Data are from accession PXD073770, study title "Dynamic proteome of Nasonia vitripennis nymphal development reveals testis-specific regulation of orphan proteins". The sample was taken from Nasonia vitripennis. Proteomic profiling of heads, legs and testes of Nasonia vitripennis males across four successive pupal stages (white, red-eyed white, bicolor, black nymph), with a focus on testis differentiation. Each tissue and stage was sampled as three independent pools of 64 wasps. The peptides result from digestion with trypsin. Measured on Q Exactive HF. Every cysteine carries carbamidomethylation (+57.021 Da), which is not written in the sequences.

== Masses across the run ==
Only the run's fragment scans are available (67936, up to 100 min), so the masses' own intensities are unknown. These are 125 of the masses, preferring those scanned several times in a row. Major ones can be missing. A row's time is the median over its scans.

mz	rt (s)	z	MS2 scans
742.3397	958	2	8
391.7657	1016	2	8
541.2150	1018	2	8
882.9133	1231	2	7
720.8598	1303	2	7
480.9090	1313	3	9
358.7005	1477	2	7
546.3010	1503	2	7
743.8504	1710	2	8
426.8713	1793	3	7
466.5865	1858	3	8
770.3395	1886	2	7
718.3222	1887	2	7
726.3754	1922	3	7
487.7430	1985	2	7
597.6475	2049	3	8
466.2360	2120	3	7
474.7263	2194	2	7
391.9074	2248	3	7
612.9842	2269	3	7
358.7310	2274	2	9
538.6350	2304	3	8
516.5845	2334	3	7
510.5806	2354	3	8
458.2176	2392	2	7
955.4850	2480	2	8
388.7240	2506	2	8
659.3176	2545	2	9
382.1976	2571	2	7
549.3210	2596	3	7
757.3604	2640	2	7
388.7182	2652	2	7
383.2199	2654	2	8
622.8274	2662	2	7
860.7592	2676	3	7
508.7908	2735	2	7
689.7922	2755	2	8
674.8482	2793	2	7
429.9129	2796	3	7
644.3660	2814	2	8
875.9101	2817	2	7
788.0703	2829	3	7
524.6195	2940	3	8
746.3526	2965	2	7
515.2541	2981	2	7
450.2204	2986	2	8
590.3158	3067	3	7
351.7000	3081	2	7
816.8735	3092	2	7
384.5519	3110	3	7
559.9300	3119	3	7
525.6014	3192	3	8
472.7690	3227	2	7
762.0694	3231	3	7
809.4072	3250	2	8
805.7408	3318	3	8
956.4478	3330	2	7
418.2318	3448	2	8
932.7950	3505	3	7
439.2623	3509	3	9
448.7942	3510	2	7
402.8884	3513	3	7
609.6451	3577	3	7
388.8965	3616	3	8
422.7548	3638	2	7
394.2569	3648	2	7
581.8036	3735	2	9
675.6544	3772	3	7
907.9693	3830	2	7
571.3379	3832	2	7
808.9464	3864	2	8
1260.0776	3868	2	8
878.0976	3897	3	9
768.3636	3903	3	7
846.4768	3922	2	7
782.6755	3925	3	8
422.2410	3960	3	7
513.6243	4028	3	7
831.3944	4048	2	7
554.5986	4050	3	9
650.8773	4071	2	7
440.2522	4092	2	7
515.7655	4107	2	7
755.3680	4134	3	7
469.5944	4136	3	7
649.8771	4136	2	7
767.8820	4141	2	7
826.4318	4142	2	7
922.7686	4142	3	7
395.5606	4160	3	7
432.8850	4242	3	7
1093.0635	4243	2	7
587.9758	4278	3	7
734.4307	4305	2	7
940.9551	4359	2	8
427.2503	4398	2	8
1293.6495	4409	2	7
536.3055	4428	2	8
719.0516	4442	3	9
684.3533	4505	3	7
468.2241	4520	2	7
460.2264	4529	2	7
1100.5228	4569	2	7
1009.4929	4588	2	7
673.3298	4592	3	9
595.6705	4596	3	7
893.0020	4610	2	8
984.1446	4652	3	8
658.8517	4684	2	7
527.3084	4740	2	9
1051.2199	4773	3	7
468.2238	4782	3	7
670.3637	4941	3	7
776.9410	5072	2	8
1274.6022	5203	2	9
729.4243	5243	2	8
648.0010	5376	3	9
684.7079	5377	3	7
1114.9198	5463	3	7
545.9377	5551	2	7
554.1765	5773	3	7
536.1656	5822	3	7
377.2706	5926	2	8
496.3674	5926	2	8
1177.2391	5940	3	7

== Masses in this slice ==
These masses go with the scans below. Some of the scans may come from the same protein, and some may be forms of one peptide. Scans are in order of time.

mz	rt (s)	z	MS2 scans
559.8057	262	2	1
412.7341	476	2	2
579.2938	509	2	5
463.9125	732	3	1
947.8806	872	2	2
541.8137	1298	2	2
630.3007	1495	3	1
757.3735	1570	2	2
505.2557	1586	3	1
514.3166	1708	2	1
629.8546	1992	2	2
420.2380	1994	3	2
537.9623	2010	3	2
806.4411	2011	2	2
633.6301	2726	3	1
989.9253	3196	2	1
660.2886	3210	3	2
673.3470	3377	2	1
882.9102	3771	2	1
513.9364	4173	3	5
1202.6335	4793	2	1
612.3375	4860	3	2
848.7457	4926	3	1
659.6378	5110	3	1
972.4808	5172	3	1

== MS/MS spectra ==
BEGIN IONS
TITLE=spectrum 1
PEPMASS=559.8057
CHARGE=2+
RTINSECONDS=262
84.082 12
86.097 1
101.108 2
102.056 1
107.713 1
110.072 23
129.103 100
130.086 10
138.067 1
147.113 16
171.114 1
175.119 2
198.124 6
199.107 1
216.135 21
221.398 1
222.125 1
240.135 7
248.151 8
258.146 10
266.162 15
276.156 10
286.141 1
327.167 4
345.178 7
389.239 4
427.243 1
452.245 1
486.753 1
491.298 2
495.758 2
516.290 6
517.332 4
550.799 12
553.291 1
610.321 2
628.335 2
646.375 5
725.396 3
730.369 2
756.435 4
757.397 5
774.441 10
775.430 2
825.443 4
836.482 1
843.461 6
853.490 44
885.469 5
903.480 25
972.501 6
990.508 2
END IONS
Peak identities:
ion	m/z
imm(K-NH3)	84.082
imm(L/I)	86.097
imm(K)	101.108
imm(E)	102.056
y1-H2O	129.103
y1-NH3	130.086
y1	147.113
b2-H2O	198.124
b2-NH3	199.107
b2	216.135
y2-H2O	258.146
y2	276.156
b3-H2O	327.167
b3	345.178
y3	389.239
y7 2+	452.245
b8 2+	486.753
y8 2+	516.290
y4	517.332
parent-H2O 2+	550.799
y5	646.375
b6	730.369
y6-H2O	756.435
y6	774.441
b7-H2O	825.443
b7	843.461
y7-H2O	885.469
y7	903.480
b8	972.501
Best match: SKEQEKIEK (prob. 99%)
From: Eukaryotic translation initiation factor 3 subunit C (A0A7M7QF20)

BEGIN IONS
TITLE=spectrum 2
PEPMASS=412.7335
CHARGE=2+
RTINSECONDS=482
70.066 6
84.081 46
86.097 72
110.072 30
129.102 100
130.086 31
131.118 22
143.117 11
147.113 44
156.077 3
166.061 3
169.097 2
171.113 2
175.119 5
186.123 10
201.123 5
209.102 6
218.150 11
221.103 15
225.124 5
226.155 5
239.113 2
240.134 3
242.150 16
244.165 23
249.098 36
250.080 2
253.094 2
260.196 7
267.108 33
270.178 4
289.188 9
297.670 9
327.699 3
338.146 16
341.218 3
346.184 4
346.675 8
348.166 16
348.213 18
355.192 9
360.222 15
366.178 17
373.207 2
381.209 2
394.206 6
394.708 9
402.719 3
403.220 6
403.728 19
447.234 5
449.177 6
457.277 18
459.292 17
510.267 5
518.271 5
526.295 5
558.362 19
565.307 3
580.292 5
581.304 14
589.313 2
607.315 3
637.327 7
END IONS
Peak identities:
ion	m/z
imm(K-NH3)	84.081
imm(H)	110.072
y1-H2O	129.102
y1-NH3	130.086
y1	147.113
y2-NH3	201.123
y2	218.150
a2	239.113
internal VAA	242.150
b2-H2O	249.098
b2	267.108
y3	289.188
internal VVAA	341.218
b3-H2O	348.166
y7 2+	348.213
y4	360.222
b3	366.178
parent-H2O 2+	403.728
b4-H2O	447.234
y5	459.292
b5-H2O	518.271
y6	558.362
b6-H2O	589.313
b6	607.315
Best match: EHVVAAAK (prob. 99%)
From: Eukaryotic translation initiation factor 3 subunit C (A0A7M7QF20)

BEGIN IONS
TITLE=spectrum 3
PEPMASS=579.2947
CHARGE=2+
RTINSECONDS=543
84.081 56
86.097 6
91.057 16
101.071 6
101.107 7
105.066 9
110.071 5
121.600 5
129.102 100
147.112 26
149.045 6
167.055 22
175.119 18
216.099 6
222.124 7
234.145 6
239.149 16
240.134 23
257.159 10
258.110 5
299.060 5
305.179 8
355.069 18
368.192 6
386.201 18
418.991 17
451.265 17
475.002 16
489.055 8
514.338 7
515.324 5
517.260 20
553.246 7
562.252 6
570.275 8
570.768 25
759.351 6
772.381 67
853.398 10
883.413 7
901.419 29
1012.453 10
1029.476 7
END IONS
Peak identities:
ion	m/z
imm(K-NH3)	84.081
imm(Q)	101.071
a1	101.107
y1-H2O	129.102
y1	147.112
y2	234.145
b2-H2O	239.149
b2-NH3	240.134
b2	257.159
y3	305.179
b3-H2O	368.192
b3	386.201
y5	517.260
y8	772.381
b8	853.398
y9-H2O	883.413
y9	901.419
y10-NH3	1012.453
y10	1029.476
Best match: KQEPSAPDASK (prob. 99%)
From: Eukaryotic translation initiation factor 3 subunit C (A0A7M7QF20)

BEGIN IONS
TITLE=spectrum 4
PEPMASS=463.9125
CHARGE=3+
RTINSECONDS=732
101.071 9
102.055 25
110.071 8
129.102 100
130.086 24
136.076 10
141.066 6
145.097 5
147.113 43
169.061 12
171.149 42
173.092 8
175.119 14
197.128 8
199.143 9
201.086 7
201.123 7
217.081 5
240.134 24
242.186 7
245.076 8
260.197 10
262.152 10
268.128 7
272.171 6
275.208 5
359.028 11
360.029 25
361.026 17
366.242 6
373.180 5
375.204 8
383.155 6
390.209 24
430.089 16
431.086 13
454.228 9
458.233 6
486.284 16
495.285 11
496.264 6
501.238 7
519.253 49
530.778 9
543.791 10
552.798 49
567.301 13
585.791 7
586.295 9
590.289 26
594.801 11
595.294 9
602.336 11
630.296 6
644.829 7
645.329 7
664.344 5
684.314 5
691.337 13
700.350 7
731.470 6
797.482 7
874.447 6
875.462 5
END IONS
Peak identities:
ion	m/z
imm(Q)	101.071
a1	102.055
y1-H2O	129.102
y1-NH3	130.086
y1	147.113
b2-H2O	169.061
b3-H2O	268.128
y2	275.208
y6 2+	366.242
b4-H2O	383.155
parent-NH3 3+	458.233
y8-H2O 2+	486.284
y8 2+	495.285
y9-H2O 2+	543.791
y9 2+	552.798
y10 2+	602.336
y6	731.470
Best match: EGVDEESKQIKK (prob. 99%)
From: Eukaryotic translation initiation factor 3 subunit C (A0A7M7QF20)
Probable second peptide in the scan: IKEEAETAEQSR/3 at m/z 464.23, with y1 175.119, b2 242.186, y2 262.152, y3 390.209, y4 519.253, y5 590.289, y6 691.337, b6 700.350

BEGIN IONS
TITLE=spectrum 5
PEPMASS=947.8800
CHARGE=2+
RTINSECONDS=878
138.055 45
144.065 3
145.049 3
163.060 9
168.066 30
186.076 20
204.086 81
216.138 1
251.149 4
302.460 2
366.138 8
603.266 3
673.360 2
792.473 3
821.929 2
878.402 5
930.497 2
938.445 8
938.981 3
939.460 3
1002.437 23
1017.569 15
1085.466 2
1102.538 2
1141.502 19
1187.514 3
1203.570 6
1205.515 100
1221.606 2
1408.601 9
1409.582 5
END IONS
Peak identities:
ion	m/z
b8	1002.437
Best match: FRENPDQDDDEEEEK (prob. 45%); something unlisted (prob. 55%)
From: Eukaryotic translation initiation factor 3 subunit C (A0A7M7QF20), if the peptide is right

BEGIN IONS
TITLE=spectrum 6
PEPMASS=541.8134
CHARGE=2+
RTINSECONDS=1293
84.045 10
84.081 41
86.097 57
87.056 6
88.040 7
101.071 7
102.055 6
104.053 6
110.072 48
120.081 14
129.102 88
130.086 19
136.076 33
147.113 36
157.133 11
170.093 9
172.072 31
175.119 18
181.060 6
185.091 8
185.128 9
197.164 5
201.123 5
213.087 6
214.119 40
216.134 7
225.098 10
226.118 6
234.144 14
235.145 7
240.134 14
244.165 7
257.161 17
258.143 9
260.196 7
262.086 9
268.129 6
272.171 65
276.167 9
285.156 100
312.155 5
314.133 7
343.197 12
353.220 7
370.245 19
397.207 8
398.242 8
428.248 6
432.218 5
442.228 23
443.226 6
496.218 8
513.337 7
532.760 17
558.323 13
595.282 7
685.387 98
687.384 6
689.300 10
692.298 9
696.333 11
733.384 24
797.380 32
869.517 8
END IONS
Peak identities:
ion	m/z
imm(E-H2O)	84.045
imm(K-NH3)	84.081
imm(L/I)	86.097
a2	87.056
imm(E)	102.055
y1-H2O	129.102
y1-NH3	130.086
y1	147.113
b3	214.119
y2	244.165
a4	257.161
b4	285.156
internal PSE	314.133
y6 2+	343.197
a5	370.245
b5	398.242
internal PSEK	442.228
y6	685.387
y8	869.517
Best match: GGVAIPSEKPK (prob. 99%)
From: Eukaryotic translation initiation factor 3 subunit C (A0A7M7QF20)
Probable second peptide in the scan: NGITTVSM[Oxidation]SR/2 at m/z 541.27, with b2 172.072, y1 175.119, y4 496.218, y5 595.282, y6 696.333, y7 797.380

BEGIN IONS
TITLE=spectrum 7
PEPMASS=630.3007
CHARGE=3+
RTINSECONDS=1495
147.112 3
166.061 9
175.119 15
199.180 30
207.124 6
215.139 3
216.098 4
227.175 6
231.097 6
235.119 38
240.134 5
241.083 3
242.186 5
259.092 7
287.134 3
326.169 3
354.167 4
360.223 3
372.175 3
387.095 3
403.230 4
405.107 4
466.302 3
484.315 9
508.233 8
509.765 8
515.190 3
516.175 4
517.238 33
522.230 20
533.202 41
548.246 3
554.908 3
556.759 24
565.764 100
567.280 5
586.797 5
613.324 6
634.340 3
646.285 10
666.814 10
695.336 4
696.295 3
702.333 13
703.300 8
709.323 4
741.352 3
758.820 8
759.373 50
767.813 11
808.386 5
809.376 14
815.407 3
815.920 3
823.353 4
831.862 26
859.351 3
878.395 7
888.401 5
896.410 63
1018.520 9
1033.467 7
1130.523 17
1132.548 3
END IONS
Peak identities:
ion	m/z
y1	175.119
a2	199.180
internal PH-CO	207.124
b2	227.175
internal PH	235.119
internal LK	242.186
y2-NH3	287.134
internal ECD-H2O	387.095
y3	403.230
internal ECD	405.107
b4-H2O	466.302
b4	484.315
y8-H2O 2+	508.233
y8 2+	517.238
internal KECD	533.202
y13 3+	554.908
y9-H2O 2+	556.759
y9 2+	565.764
y5	695.336
y11 2+	703.300
b6	759.373
y12 2+	767.813
y6	809.376
y13-NH3 2+	823.353
y13 2+	831.862
y7-H2O	878.395
y14 2+	888.401
y7	896.410
y8	1033.467
y9	1130.523
Best match: LLKECDPHSNEYVER (prob. 99%)
From: Eukaryotic translation initiation factor 3 subunit C (A0A7M7QF20)

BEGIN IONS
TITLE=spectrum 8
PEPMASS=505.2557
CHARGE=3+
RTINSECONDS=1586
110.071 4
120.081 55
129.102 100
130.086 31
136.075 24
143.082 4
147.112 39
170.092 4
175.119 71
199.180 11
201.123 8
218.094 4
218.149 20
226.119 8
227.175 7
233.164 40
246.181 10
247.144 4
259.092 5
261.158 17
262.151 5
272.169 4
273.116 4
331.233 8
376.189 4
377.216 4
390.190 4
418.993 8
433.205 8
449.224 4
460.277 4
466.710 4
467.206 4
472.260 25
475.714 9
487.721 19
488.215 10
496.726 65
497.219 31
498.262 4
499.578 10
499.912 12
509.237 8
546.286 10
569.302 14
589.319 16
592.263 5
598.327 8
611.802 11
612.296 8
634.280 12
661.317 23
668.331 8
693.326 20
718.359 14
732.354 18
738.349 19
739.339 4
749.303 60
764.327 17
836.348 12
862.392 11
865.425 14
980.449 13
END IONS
Peak identities:
ion	m/z
imm(F)	120.081
y1-H2O	129.102
y1-NH3	130.086
imm(Y)	136.075
y1	147.112
y2-NH3	201.123
y2	218.149
y3	331.233
b6-NH3 2+	390.190
y4	460.277
parent-NH3 3+	499.578
parent-NH3 3+ iso1	499.912
y5	589.319
b9 2+	592.263
y10 2+	611.802
y11 2+	693.326
y6	718.359
y7	865.425
y8	980.449
Best match: KYNKDFEEEIAK (prob. 99%)
From: Eukaryotic translation initiation factor 3 subunit C (A0A7M7QF20)
Probable second peptide in the scan: TKHEATIADLEER/3 at m/z 504.93, with y1 175.119, y3 433.205, y4 546.286, y5 661.317, b6 668.331, y6 732.354

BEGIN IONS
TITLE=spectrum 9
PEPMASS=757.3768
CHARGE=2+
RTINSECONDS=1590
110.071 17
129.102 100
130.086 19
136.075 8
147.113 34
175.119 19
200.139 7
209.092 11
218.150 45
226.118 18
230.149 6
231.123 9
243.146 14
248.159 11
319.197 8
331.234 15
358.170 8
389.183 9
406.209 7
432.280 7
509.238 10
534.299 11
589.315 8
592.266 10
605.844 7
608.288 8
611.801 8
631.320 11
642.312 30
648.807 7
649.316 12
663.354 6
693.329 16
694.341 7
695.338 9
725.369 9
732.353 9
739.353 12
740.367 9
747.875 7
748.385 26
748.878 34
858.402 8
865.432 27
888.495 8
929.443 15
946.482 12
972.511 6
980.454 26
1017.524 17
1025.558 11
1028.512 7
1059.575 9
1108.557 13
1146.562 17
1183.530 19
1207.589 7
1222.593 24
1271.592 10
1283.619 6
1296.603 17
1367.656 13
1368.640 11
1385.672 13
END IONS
The same neutral mass as scan 8, in a different charge state and at about the same time. Shared peaks include that scan's y1, y2, y3, y5, y7, y8, y10 2+ and y11 2+.
Peak identities:
ion	m/z
y1-H2O	129.102
y1-NH3	130.086
imm(Y)	136.075
y1	147.113
y2-H2O	200.139
y2	218.150
internal NK	243.146
y3	331.234
internal NKD	358.170
b3-NH3	389.183
b3	406.209
b4	534.299
y5	589.315
b9 2+	592.266
y10 2+	611.801
b5-H2O	631.320
b10 2+	648.807
y11 2+	693.329
parent-H2O 2+	748.385
parent-NH3 2+	748.878
y7	865.432
y8	980.454
y9	1108.557
b9	1183.530
y10	1222.593
b10	1296.603
b11	1367.656
y11-NH3	1368.640
y11	1385.672
Best match: KYNKDFEEEIAK (prob. 99%)
From: Eukaryotic translation initiation factor 3 subunit C (A0A7M7QF20)
Probable second peptide in the scan: TKHEATIADLEER/2 at m/z 756.88, with y1 175.119, b2 230.149, y6 732.353, y8 946.482, y9 1017.524, y10 1146.562, y11 1283.619

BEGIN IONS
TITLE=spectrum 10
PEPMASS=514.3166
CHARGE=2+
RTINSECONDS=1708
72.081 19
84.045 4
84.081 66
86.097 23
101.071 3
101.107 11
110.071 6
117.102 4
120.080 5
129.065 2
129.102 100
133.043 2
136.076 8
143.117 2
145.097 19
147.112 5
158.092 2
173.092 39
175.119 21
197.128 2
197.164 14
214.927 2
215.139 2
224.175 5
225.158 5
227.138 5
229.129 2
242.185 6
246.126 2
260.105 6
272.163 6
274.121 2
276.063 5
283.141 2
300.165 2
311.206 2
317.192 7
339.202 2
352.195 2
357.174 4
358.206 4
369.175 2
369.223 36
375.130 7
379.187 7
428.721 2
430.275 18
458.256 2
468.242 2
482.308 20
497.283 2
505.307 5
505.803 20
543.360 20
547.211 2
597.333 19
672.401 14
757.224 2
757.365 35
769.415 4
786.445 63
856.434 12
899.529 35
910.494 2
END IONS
Peak identities:
ion	m/z
imm(E-H2O)	84.045
imm(K-NH3)	84.081
imm(L/I)	86.097
a1	101.107
y1-NH3	158.092
y1	175.119
b2-H2O	224.175
b2-NH3	225.158
y2-NH3	229.129
b2	242.185
y3-NH3	300.165
y3	317.192
b3-NH3	339.202
internal LNE	357.174
y4	430.275
b4-NH3	468.242
parent-H2O 2+	505.307
parent-NH3 2+	505.803
y5	543.360
y6	672.401
y7-NH3	769.415
y7	786.445
y8	899.529
Best match: KLNEIIAAR (prob. 99%)
From: Eukaryotic translation initiation factor 3 subunit C (A0A7M7QF20)
Probable second peptide in the scan: TAVCDIPPR/2 at m/z 514.76, with b2 173.092, y3 369.223, y4 482.308, y5 597.333, y6 757.365, y7 856.434

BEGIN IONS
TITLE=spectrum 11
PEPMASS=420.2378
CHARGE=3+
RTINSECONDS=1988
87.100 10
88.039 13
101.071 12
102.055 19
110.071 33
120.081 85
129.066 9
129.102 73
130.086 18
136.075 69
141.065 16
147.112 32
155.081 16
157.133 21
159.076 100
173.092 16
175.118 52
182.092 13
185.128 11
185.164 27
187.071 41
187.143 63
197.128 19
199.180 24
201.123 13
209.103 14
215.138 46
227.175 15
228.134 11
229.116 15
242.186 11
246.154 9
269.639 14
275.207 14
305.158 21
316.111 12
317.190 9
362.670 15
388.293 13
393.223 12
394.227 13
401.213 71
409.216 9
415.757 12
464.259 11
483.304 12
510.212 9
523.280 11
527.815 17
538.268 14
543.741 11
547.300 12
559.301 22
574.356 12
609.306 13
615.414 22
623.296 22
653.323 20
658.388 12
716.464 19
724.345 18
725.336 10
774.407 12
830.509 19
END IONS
Peak identities:
ion	m/z
a1	88.039
imm(E)	102.055
y1-H2O	129.102
y1-NH3	130.086
y1	147.112
a2	159.076
b2	187.071
internal GAV	228.134
y2	275.207
b3	316.111
y3	388.293
y8 2+	415.757
y10-H2O 2+	527.815
y6	615.414
y7	716.464
y8	830.509
Best match: DAEINTGAVLKK (prob. 99%)
From: Eukaryotic translation initiation factor 3 subunit C (A0A7M7QF20)

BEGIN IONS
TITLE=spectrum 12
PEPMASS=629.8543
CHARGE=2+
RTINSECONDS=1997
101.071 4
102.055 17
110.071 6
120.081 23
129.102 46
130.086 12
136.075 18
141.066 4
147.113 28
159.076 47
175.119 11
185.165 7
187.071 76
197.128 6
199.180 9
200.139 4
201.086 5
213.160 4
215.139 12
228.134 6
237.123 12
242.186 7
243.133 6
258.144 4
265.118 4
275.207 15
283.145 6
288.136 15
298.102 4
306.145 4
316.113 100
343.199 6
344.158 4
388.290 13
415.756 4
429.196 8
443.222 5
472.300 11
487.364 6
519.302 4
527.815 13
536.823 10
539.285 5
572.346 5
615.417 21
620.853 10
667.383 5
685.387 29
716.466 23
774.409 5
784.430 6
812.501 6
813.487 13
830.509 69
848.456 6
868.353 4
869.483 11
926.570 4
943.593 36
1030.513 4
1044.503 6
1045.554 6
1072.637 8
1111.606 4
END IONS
The same neutral mass as scan 11, in a different charge state and at about the same time. Recurring here: scan 11's b3, y1, y2, y3, y6, y7, y8 and y8 2+.
Peak identities:
ion	m/z
imm(E)	102.055
y1-H2O	129.102
y1-NH3	130.086
y1	147.113
a2	159.076
internal VL-CO	185.165
b2	187.071
internal IN-CO	200.139
internal AE	201.086
internal VL	213.160
internal EI-CO	215.139
internal IN	228.134
internal LK	242.186
internal EI	243.133
y2	275.207
b3-H2O	298.102
b3	316.113
internal NTGA	344.158
y3	388.290
y8 2+	415.756
b4	429.196
y9 2+	472.300
y4	487.364
y10-H2O 2+	527.815
y10 2+	536.823
y11 2+	572.346
y6	615.417
parent-H2O 2+	620.853
y7	716.466
y8-H2O	812.501
y8-NH3	813.487
y8	830.509
y9-NH3	926.570
y9	943.593
y10	1072.637
Best match: DAEINTGAVLKK (prob. 99%)
From: Eukaryotic translation initiation factor 3 subunit C (A0A7M7QF20)

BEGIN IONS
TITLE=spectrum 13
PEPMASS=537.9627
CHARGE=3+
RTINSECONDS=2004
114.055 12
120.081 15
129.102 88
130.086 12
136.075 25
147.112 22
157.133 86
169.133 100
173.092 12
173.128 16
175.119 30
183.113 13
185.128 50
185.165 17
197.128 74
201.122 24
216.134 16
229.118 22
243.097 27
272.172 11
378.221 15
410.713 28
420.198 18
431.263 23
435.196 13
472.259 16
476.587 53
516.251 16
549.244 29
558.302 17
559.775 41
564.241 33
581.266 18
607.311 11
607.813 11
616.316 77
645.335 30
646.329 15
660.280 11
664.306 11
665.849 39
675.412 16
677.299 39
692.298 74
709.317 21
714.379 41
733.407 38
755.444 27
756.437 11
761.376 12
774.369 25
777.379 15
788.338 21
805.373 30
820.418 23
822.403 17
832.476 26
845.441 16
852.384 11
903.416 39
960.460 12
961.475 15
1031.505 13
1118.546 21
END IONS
Peak identities:
ion	m/z
a2	157.133
y1	175.119
b2	185.128
y2	272.172
y13 3+	476.587
y9 2+	516.251
y5	558.302
y10 2+	559.775
y11-H2O 2+	607.311
y11-NH3 2+	607.813
y11 2+	616.316
y6	645.335
y12 2+	665.849
y13 2+	714.379
y7	774.369
y8	903.416
y9	1031.505
y10	1118.546
Best match: ALPVISKEESGQTPR (prob. 99%)
From: Eukaryotic translation initiation factor 3 subunit C (A0A7M7QF20)

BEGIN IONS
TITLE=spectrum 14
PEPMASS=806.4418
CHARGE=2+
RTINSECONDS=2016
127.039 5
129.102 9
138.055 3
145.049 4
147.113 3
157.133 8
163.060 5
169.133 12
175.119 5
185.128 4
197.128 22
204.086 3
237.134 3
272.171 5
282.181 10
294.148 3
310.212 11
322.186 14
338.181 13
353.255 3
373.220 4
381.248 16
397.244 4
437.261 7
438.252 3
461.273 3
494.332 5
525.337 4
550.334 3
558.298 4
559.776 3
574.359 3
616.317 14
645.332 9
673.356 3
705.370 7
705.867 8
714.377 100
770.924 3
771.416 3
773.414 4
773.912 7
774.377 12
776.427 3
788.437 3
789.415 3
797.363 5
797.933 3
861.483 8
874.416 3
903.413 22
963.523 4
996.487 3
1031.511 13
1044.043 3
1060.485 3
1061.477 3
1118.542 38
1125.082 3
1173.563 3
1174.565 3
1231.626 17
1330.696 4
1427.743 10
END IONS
The same neutral mass as scan 13, at another charge and at about the same time. Recurring here: scan 13's y6, y7, y8, y9, y10, y10 2+, y11 2+ and y13 2+.
Peak identities:
ion	m/z
a2	157.133
internal PV-CO	169.133
y1	175.119
b2	185.128
internal PV	197.128
y2	272.171
b3	282.181
internal LPV	310.212
a4	353.255
y3	373.220
b4	381.248
internal PVIS	397.244
b5	494.332
internal PVISK	525.337
y5	558.298
y10 2+	559.776
y11 2+	616.317
y6	645.332
y13-H2O 2+	705.370
y13-NH3 2+	705.867
y13 2+	714.377
y14 2+	770.924
y7	774.377
y8	903.413
y9	1031.511
y10	1118.542
y11	1231.626
y12	1330.696
y13	1427.743
Best match: ALPVISKEESGQTPR (prob. 99%)
From: Eukaryotic translation initiation factor 3 subunit C (A0A7M7QF20)

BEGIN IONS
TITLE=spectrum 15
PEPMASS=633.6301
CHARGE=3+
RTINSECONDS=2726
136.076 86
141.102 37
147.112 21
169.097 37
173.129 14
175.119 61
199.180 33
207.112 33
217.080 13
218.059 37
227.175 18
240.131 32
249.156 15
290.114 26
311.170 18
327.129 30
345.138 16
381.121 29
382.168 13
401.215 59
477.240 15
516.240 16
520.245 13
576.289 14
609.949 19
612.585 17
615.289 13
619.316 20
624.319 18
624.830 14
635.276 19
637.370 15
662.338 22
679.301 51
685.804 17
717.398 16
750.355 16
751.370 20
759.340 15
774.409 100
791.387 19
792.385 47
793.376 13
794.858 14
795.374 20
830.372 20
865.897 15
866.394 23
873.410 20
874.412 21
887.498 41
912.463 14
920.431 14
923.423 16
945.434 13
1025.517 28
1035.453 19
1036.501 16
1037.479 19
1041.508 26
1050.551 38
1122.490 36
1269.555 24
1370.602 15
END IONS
Peak identities:
ion	m/z
a2	141.102
b2	169.097
y1	175.119
b3	240.131
b4	311.170
y16 3+	609.949
y10 2+	635.276
y5	662.338
y11 2+	685.804
y12 2+	759.340
y6	791.387
y13 2+	794.858
y14 2+	830.372
y15 2+	865.897
y15 2+ iso1	866.394
y7	920.431
y8	1035.453
y9	1122.490
y10	1269.555
y11	1370.602
Best match: APAAAFTFSDEEEETKR (prob. 99%)
From: Eukaryotic translation initiation factor 3 subunit C (A0A7M7QF20)

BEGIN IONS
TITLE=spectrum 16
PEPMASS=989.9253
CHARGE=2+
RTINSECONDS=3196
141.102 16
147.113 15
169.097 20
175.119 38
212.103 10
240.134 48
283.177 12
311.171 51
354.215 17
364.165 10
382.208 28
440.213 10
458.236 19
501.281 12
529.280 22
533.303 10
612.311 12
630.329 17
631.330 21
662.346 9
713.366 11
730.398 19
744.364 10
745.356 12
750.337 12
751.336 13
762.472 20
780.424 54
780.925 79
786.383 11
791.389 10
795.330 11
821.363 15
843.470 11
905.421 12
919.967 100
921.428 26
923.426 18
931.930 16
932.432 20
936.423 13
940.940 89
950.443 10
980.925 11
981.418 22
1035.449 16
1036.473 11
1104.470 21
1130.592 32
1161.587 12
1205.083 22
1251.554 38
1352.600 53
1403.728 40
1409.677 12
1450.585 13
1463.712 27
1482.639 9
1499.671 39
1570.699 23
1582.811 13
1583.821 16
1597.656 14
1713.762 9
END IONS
Against scan 15, the neutral mass is about 79.97 Da heavier. The peaks in common include scan 15's b2, b3, b4, y1, y5, y6 and y8. Shifted by that mass: that scan's y11 to 1450.585.
Peak identities:
ion	m/z
a2	141.102
b2	169.097
y1	175.119
b3	240.134
a4	283.177
b4	311.171
a5	354.215
b5	382.208
internal PAAAF	458.236
a6	501.281
b6	529.280
y4	533.303
b7-H2O	612.311
b7	630.329
y5	662.346
y12-H3PO4 2+	750.337
y6	791.389
y14-H3PO4 2+	821.363
y16-H3PO4 2+	905.421
parent-H3PO4 2+	940.940
parent-H2O 2+	980.925
parent-NH3 2+	981.418
y8	1035.449
y9-H3PO4	1104.470
y10-H3PO4	1251.554
y11-H3PO4	1352.600
y11	1450.585
y12-H3PO4	1499.671
y13-H3PO4	1570.699
y12	1597.656
Best match: APAAAFTFS[Phospho]DEEEETKR (prob. 99%)
From: Eukaryotic translation initiation factor 3 subunit C (A0A7M7QF20)

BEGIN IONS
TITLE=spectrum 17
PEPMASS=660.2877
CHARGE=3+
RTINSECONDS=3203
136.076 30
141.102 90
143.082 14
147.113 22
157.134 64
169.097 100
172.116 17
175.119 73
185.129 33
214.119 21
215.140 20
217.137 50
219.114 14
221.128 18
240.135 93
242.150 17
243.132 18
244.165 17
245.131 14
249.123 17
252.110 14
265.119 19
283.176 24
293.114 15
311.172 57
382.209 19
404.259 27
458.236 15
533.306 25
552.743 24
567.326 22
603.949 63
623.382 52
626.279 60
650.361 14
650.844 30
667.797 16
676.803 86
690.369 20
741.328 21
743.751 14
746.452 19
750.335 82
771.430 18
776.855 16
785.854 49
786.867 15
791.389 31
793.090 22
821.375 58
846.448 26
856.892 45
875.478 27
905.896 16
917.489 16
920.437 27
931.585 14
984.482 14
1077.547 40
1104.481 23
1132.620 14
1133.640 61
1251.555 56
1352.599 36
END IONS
The same neutral mass as scan 16, in a different charge state and at about the same time. Recurring here: that scan's b2, b3, b4, b5, y1, y4 and y6.
Peak identities:
ion	m/z
a2	141.102
internal AA	143.082
b2	169.097
y1	175.119
internal AAA	214.119
internal AF	219.114
internal FT-CO	221.128
b3	240.135
internal FT	249.123
a4	283.176
b4	311.172
b5	382.209
y3	404.259
y4	533.306
y9-H3PO4 2+	552.743
y10-H3PO4 2+	626.279
y11-H3PO4 2+	676.803
y12-H3PO4 2+	750.335
y13-H3PO4 2+	785.854
y6	791.389
y14-H3PO4 2+	821.375
y15-H3PO4 2+	856.892
y7	920.437
y9-H3PO4	1104.481
y10-H3PO4	1251.555
y11-H3PO4	1352.599
Best match: APAAAFTFS[Phospho]DEEEETKR (prob. 98%)
From: Eukaryotic translation initiation factor 3 subunit C (A0A7M7QF20)

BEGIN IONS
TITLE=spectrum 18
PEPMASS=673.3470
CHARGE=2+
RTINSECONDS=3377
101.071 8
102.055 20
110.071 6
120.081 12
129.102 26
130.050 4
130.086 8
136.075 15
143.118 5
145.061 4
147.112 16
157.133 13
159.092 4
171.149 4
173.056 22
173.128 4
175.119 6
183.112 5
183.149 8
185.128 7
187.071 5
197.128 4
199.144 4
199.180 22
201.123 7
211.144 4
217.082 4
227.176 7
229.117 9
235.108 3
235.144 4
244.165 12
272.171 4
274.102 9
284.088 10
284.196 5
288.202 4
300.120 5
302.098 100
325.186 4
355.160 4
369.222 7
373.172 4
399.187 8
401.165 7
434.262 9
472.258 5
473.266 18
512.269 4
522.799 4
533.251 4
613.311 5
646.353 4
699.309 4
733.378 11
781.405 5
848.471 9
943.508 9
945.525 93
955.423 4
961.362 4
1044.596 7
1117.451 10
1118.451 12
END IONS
Peak identities:
ion	m/z
imm(E)	102.055
y1-H2O	129.102
y1-NH3	130.086
a2	145.061
y1	147.112
b2	173.056
internal GE	187.071
internal VP	197.128
internal EV-CO	201.123
internal EV	229.117
a3	274.102
b3-H2O	284.088
internal PSD	300.120
b3	302.098
a4	373.172
internal VPSD	399.187
b4	401.165
y4	434.262
y9 2+	473.266
internal PSDVI	512.269
y10 2+	522.799
y8	848.471
y9	945.525
y10	1044.596
Best match: DGEVPSDVITSVK (prob. 99%)
From: Eukaryotic translation initiation factor 3 subunit C (A0A7M7QF20)

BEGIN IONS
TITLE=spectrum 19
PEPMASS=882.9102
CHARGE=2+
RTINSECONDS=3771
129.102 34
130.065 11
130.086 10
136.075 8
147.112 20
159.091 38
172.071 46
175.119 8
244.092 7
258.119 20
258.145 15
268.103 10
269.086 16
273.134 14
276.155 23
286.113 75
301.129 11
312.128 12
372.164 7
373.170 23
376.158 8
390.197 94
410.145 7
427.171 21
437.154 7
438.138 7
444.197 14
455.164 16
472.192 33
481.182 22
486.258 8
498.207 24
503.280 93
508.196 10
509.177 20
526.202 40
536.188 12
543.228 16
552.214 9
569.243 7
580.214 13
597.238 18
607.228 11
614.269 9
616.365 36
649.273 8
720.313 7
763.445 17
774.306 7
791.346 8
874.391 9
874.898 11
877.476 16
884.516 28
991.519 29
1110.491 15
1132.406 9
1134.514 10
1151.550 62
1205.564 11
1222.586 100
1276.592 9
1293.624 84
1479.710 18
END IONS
Peak identities:
ion	m/z
y1-H2O	129.102
y1-NH3	130.086
y1	147.112
imm(W)	159.091
b2	172.071
internal NE	244.092
a3	258.119
y2-H2O	258.145
b3-H2O	268.103
b3-NH3	269.086
internal NW-CO	273.134
y2	276.155
b3	286.113
internal NW	301.129
internal NWA	372.164
y3-NH3	373.170
internal NNF	376.158
y3	390.197
a4	444.197
b4-NH3	455.164
b4	472.192
y4-NH3	486.258
y4	503.280
b5-NH3	526.202
internal CNNF	536.188
b5	543.228
b6-NH3	597.238
b6	614.269
y5	616.365
parent-NH3 2+	874.391
parent-NH3 2+ iso1	874.898
y7	877.476
y8	991.519
y9-NH3	1134.514
y9	1151.550
y10-NH3	1205.564
y10	1222.586
y11-NH3	1276.592
y11	1293.624
y12	1479.710
Best match: NGNWAACNNFIINEK (prob. 99%)
From: Eukaryotic translation initiation factor 3 subunit C (A0A7M7QF20)

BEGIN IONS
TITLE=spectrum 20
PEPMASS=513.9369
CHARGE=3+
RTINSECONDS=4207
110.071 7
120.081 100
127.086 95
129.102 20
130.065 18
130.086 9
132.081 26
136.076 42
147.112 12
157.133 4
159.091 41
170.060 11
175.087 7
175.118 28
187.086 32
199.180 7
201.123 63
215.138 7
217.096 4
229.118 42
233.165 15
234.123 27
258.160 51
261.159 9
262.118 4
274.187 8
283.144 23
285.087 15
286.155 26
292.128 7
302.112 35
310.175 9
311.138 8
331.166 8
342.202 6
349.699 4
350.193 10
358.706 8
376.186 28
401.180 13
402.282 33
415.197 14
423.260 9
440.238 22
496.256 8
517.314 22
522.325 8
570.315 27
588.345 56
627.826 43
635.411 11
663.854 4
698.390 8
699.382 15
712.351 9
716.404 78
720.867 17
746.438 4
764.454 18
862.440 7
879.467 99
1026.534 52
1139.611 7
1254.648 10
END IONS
Peak identities:
ion	m/z
imm(F)	120.081
imm(Y)	136.076
imm(W)	159.091
y1	175.118
internal DL-CO	201.123
internal DL	229.118
internal LF-CO	233.165
a2	258.160
internal LF	261.159
y2	274.187
internal FY-CO	283.144
b2	286.155
internal YQ	292.128
internal WD	302.112
internal FY	311.138
y6-H2O 2+	349.699
y6-NH3 2+	350.193
y6 2+	358.706
internal DLF	376.186
b3	401.180
y3	402.282
internal WDL	415.197
y7 2+	440.238
b4-H2O	496.256
y9 2+	570.315
y5	588.345
y10 2+	627.826
y6-H2O	698.390
y6-NH3	699.382
y11-NH3 2+	712.351
y6	716.404
y11 2+	720.867
y7-NH3	862.440
y7	879.467
y8	1026.534
y9	1139.611
y10	1254.648
Best match: VWDLFYQADKVR (prob. 99%)
From: Eukaryotic translation initiation factor 3 subunit C (A0A7M7QF20)
Probable second peptide in the scan: NFELVLYK/2 at m/z 513.29, with y1 147.112, b2 262.118, y2 310.175, y3 423.260, y4 522.325, y5 635.411, y6 764.454

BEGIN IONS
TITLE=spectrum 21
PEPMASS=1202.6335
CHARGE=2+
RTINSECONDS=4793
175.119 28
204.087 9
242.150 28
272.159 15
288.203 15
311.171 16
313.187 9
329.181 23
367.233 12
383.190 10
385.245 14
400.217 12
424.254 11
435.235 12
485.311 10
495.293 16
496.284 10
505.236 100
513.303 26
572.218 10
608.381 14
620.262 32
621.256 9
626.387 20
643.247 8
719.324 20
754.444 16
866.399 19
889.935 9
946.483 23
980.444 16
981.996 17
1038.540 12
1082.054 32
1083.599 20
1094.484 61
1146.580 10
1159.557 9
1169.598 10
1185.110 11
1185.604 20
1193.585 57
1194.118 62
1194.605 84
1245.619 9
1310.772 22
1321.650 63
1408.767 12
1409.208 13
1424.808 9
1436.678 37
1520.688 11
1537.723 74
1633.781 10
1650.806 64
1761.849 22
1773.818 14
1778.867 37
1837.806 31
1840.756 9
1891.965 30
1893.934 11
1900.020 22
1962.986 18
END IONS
Peak identities:
ion	m/z
y1	175.119
b2	242.150
internal SLA	272.159
b3-H2O	311.171
internal ALQ	313.187
b3	329.181
internal SLAL	385.245
internal QSLA	400.217
b4-H2O	424.254
a5	485.311
b5-H2O	495.293
y4	505.236
b5	513.303
b6-H2O	608.381
y5	620.262
b6	626.387
y6	719.324
b7	754.444
y7	866.399
y15 2+	889.935
y16 2+	946.483
y8	980.444
y17 2+	981.996
y18 2+	1038.540
y19 2+	1082.054
b10	1083.599
y9	1094.484
parent-NH3 2+	1194.118
b12	1310.772
y11	1321.650
b13	1424.808
y12	1436.678
y13-NH3	1520.688
y13	1537.723
y14-NH3	1633.781
y14	1650.806
y15-NH3	1761.849
y15	1778.867
y16	1891.965
b17	1900.020
y17	1962.986
Best match: LQSLALQLTDKVNNFVDSNER (prob. 90%)
From: Eukaryotic translation initiation factor 3 subunit C (A0A7M7QF20)

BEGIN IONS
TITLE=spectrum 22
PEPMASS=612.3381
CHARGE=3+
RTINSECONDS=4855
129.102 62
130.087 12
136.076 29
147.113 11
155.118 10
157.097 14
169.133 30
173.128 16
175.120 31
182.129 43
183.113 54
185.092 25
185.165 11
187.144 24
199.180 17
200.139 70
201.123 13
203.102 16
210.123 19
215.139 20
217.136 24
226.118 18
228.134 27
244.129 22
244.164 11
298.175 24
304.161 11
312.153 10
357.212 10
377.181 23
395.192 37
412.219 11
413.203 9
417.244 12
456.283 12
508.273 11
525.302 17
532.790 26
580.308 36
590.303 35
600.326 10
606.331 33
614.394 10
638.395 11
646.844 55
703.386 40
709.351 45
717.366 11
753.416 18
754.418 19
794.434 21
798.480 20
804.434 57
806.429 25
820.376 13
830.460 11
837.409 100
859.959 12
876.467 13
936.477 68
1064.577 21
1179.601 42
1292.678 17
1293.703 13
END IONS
Peak identities:
ion	m/z
imm(Y)	136.076
internal VT-CO	173.128
y1	175.120
internal VT-H2O	183.113
internal TT-H2O	185.092
internal TI-CO	187.144
a2	200.139
internal VT	201.123
internal TT	203.102
b2-H2O	210.123
internal TI	215.139
b2	228.134
internal DK	244.129
y2	304.161
b3-NH3	312.153
internal IDK	357.212
b4-H2O	412.219
b4-NH3	413.203
y3	417.244
internal IDKV	456.283
b5-H2O	525.302
y8 2+	532.790
y4	580.308
y9 2+	590.303
parent-H2O 3+	606.331
y10 2+	646.844
y11 2+	703.386
y5	709.351
b7-H2O	753.416
y13 2+	804.434
y6-NH3	820.376
y6	837.409
y7	936.477
y8	1064.577
y9	1179.601
y10	1292.678
Best match: QVTTIIDKVQEYLER (prob. 99%)
From: Eukaryotic translation initiation factor 3 subunit C (A0A7M7QF20)

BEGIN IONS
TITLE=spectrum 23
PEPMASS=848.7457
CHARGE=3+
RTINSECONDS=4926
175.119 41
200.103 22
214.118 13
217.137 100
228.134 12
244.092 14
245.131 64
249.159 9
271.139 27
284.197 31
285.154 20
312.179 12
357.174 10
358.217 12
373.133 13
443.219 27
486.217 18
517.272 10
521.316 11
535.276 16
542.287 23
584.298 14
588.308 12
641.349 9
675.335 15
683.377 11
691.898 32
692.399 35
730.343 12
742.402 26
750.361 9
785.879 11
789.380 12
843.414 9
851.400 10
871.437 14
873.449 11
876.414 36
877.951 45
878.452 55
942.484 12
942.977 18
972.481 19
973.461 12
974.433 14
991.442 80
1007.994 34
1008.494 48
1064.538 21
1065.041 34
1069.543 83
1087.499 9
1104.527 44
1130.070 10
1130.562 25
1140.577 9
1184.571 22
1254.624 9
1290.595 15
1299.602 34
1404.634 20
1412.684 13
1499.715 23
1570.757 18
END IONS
Peak identities:
ion	m/z
y1	175.119
a2	217.137
internal IN	228.134
internal NE	244.092
b2	245.131
y2	312.179
internal INE	357.174
b3	358.217
internal NEE	373.133
y3	443.219
internal INEE	486.217
y9 2+	535.276
y4	542.287
y5	641.349
b6	730.343
y6	742.402
y13 2+	750.361
y14 2+	785.879
y15 2+	851.400
y7	871.437
y9	1069.543
y10	1184.571
y11	1299.602
y12	1412.684
y13	1499.715
y14	1570.757
Best match: MIINEELMASLDDPTETVVMHR (prob. 99%)
From: Eukaryotic translation initiation factor 3 subunit C (A0A7M7QF20)

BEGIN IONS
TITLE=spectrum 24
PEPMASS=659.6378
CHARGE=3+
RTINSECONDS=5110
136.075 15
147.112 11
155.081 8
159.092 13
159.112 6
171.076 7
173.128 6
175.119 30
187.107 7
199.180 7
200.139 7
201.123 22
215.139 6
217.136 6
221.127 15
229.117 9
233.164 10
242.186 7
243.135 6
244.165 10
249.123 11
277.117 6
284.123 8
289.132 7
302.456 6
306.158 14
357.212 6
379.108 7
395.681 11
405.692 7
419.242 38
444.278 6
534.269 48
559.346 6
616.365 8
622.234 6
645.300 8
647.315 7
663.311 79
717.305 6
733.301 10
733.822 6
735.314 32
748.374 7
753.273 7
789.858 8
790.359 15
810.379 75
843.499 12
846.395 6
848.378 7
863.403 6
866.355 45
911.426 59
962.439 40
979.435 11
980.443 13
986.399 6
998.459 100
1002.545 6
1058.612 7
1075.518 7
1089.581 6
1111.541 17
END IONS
Peak identities:
ion	m/z
internal LS-CO	173.128
y1	175.119
internal LS	201.123
internal TF-CO	221.127
internal DL	229.117
b2	242.186
internal TF	249.123
internal FE	277.117
y2-NH3	289.132
y2	306.158
b3	357.212
internal MSC	379.108
y6 2+	405.692
y3	419.242
y4	534.269
y5-H2O	645.300
y5	663.311
b6-H2O	717.305
b6	735.314
y6	810.379
b7	866.355
y7	911.426
b8	979.435
y8-H2O	980.443
y8	998.459
y9	1111.541
Best match: IKDMSCMLSTFEDLMR (prob. 99%)
From: Eukaryotic translation initiation factor 3 subunit C (A0A7M7QF20)

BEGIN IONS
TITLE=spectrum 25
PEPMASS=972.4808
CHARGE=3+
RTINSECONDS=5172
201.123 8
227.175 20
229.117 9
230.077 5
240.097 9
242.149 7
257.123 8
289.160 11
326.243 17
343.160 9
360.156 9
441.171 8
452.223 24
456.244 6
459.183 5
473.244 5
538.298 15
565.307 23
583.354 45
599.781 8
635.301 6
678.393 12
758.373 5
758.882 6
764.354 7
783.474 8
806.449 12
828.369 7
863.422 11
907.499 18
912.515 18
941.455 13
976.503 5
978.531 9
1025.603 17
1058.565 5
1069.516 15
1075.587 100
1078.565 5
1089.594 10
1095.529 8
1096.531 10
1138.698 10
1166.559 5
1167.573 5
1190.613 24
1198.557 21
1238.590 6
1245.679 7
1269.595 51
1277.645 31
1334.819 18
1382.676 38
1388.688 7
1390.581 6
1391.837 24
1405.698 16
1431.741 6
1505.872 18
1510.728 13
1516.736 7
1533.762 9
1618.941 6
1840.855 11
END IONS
Peak identities:
ion	m/z
a2	201.123
internal IL	227.175
b2	229.117
internal LQ	242.149
internal QQ	257.123
y2	289.160
b3	360.156
y3	452.223
internal QQSD	459.183
b4	473.244
y9 2+	538.298
y4	565.307
b10 2+	599.781
b11 2+	635.301
y5	678.393
y13-H2O 2+	758.373
y13-H2O 2+ iso1	758.882
y6	806.449
b7	828.369
b15 2+	863.422
y7	907.499
b8	941.455
y8	978.531
y9-NH3	1058.565
b9	1069.516
y9	1075.587
y10	1190.613
b10	1198.557
b11	1269.595
y11	1277.645
b12	1382.676
y12-NH3	1388.688
y12	1405.698
b13	1510.728
y13-NH3	1516.736
y13	1533.762
b16	1840.855
Best match: DLMLMSHLQEAIQQSDPATQILYNR (prob. 99%)
From: Eukaryotic translation initiation factor 3 subunit C (A0A7M7QF20)

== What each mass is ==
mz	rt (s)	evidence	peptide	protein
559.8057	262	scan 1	SKEQEKIEK	Eukaryotic translation initiation factor 3 subunit C (A0A7M7QF20)
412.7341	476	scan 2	EHVVAAAK	Eukaryotic translation initiation factor 3 subunit C (A0A7M7QF20)
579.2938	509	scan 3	KQEPSAPDASK	Eukaryotic translation initiation factor 3 subunit C (A0A7M7QF20)
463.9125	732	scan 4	EGVDEESKQIKK	Eukaryotic translation initiation factor 3 subunit C (A0A7M7QF20)
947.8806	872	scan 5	FRENPDQDDDEEEEK (only a guess)	Eukaryotic translation initiation factor 3 subunit C (A0A7M7QF20), if the peptide is right
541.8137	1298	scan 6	GGVAIPSEKPK	Eukaryotic translation initiation factor 3 subunit C (A0A7M7QF20)
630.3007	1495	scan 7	LLKECDPHSNEYVER	Eukaryotic translation initiation factor 3 subunit C (A0A7M7QF20)
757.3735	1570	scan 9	KYNKDFEEEIAK	Eukaryotic translation initiation factor 3 subunit C (A0A7M7QF20)
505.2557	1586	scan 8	KYNKDFEEEIAK	Eukaryotic translation initiation factor 3 subunit C (A0A7M7QF20)
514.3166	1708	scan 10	KLNEIIAAR	Eukaryotic translation initiation factor 3 subunit C (A0A7M7QF20)
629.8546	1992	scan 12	DAEINTGAVLKK	Eukaryotic translation initiation factor 3 subunit C (A0A7M7QF20)
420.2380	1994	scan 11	DAEINTGAVLKK	Eukaryotic translation initiation factor 3 subunit C (A0A7M7QF20)
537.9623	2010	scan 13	ALPVISKEESGQTPR	Eukaryotic translation initiation factor 3 subunit C (A0A7M7QF20)
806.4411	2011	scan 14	ALPVISKEESGQTPR	Eukaryotic translation initiation factor 3 subunit C (A0A7M7QF20)
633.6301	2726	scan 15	APAAAFTFSDEEEETKR	Eukaryotic translation initiation factor 3 subunit C (A0A7M7QF20)
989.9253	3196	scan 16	APAAAFTFS[Phospho]DEEEETKR	Eukaryotic translation initiation factor 3 subunit C (A0A7M7QF20)
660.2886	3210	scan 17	APAAAFTFS[Phospho]DEEEETKR	Eukaryotic translation initiation factor 3 subunit C (A0A7M7QF20)
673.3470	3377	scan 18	DGEVPSDVITSVK	Eukaryotic translation initiation factor 3 subunit C (A0A7M7QF20)
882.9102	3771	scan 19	NGNWAACNNFIINEK	Eukaryotic translation initiation factor 3 subunit C (A0A7M7QF20)
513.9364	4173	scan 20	VWDLFYQADKVR	Eukaryotic translation initiation factor 3 subunit C (A0A7M7QF20)
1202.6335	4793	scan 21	LQSLALQLTDKVNNFVDSNER	Eukaryotic translation initiation factor 3 subunit C (A0A7M7QF20)
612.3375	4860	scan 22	QVTTIIDKVQEYLER	Eukaryotic translation initiation factor 3 subunit C (A0A7M7QF20)
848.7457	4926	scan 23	MIINEELMASLDDPTETVVMHR	Eukaryotic translation initiation factor 3 subunit C (A0A7M7QF20)
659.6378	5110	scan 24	IKDMSCMLSTFEDLMR	Eukaryotic translation initiation factor 3 subunit C (A0A7M7QF20)
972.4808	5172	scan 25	DLMLMSHLQEAIQQSDPATQILYNR	Eukaryotic translation initiation factor 3 subunit C (A0A7M7QF20)

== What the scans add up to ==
- Scans 1, 2, 3, 4, 6, 7, 8, 9, 10, 11, 12, 13, 14, 15, 16, 17, 18, 19, 20, 21, 22, 23, 24 and 25: 19 peptides of Eukaryotic translation initiation factor 3 subunit C (A0A7M7QF20). These scans cover residues 25-41, 67-82, 87-101, 144-155, 186-196, 243-254, 283-293, 298-317, 433-447, 453-467, 498-510, 551-575, 623-631, 699-706, 710-724, 729-740, 789-810 and 816-836 of its 886 residues. Scan 5 may belong here too.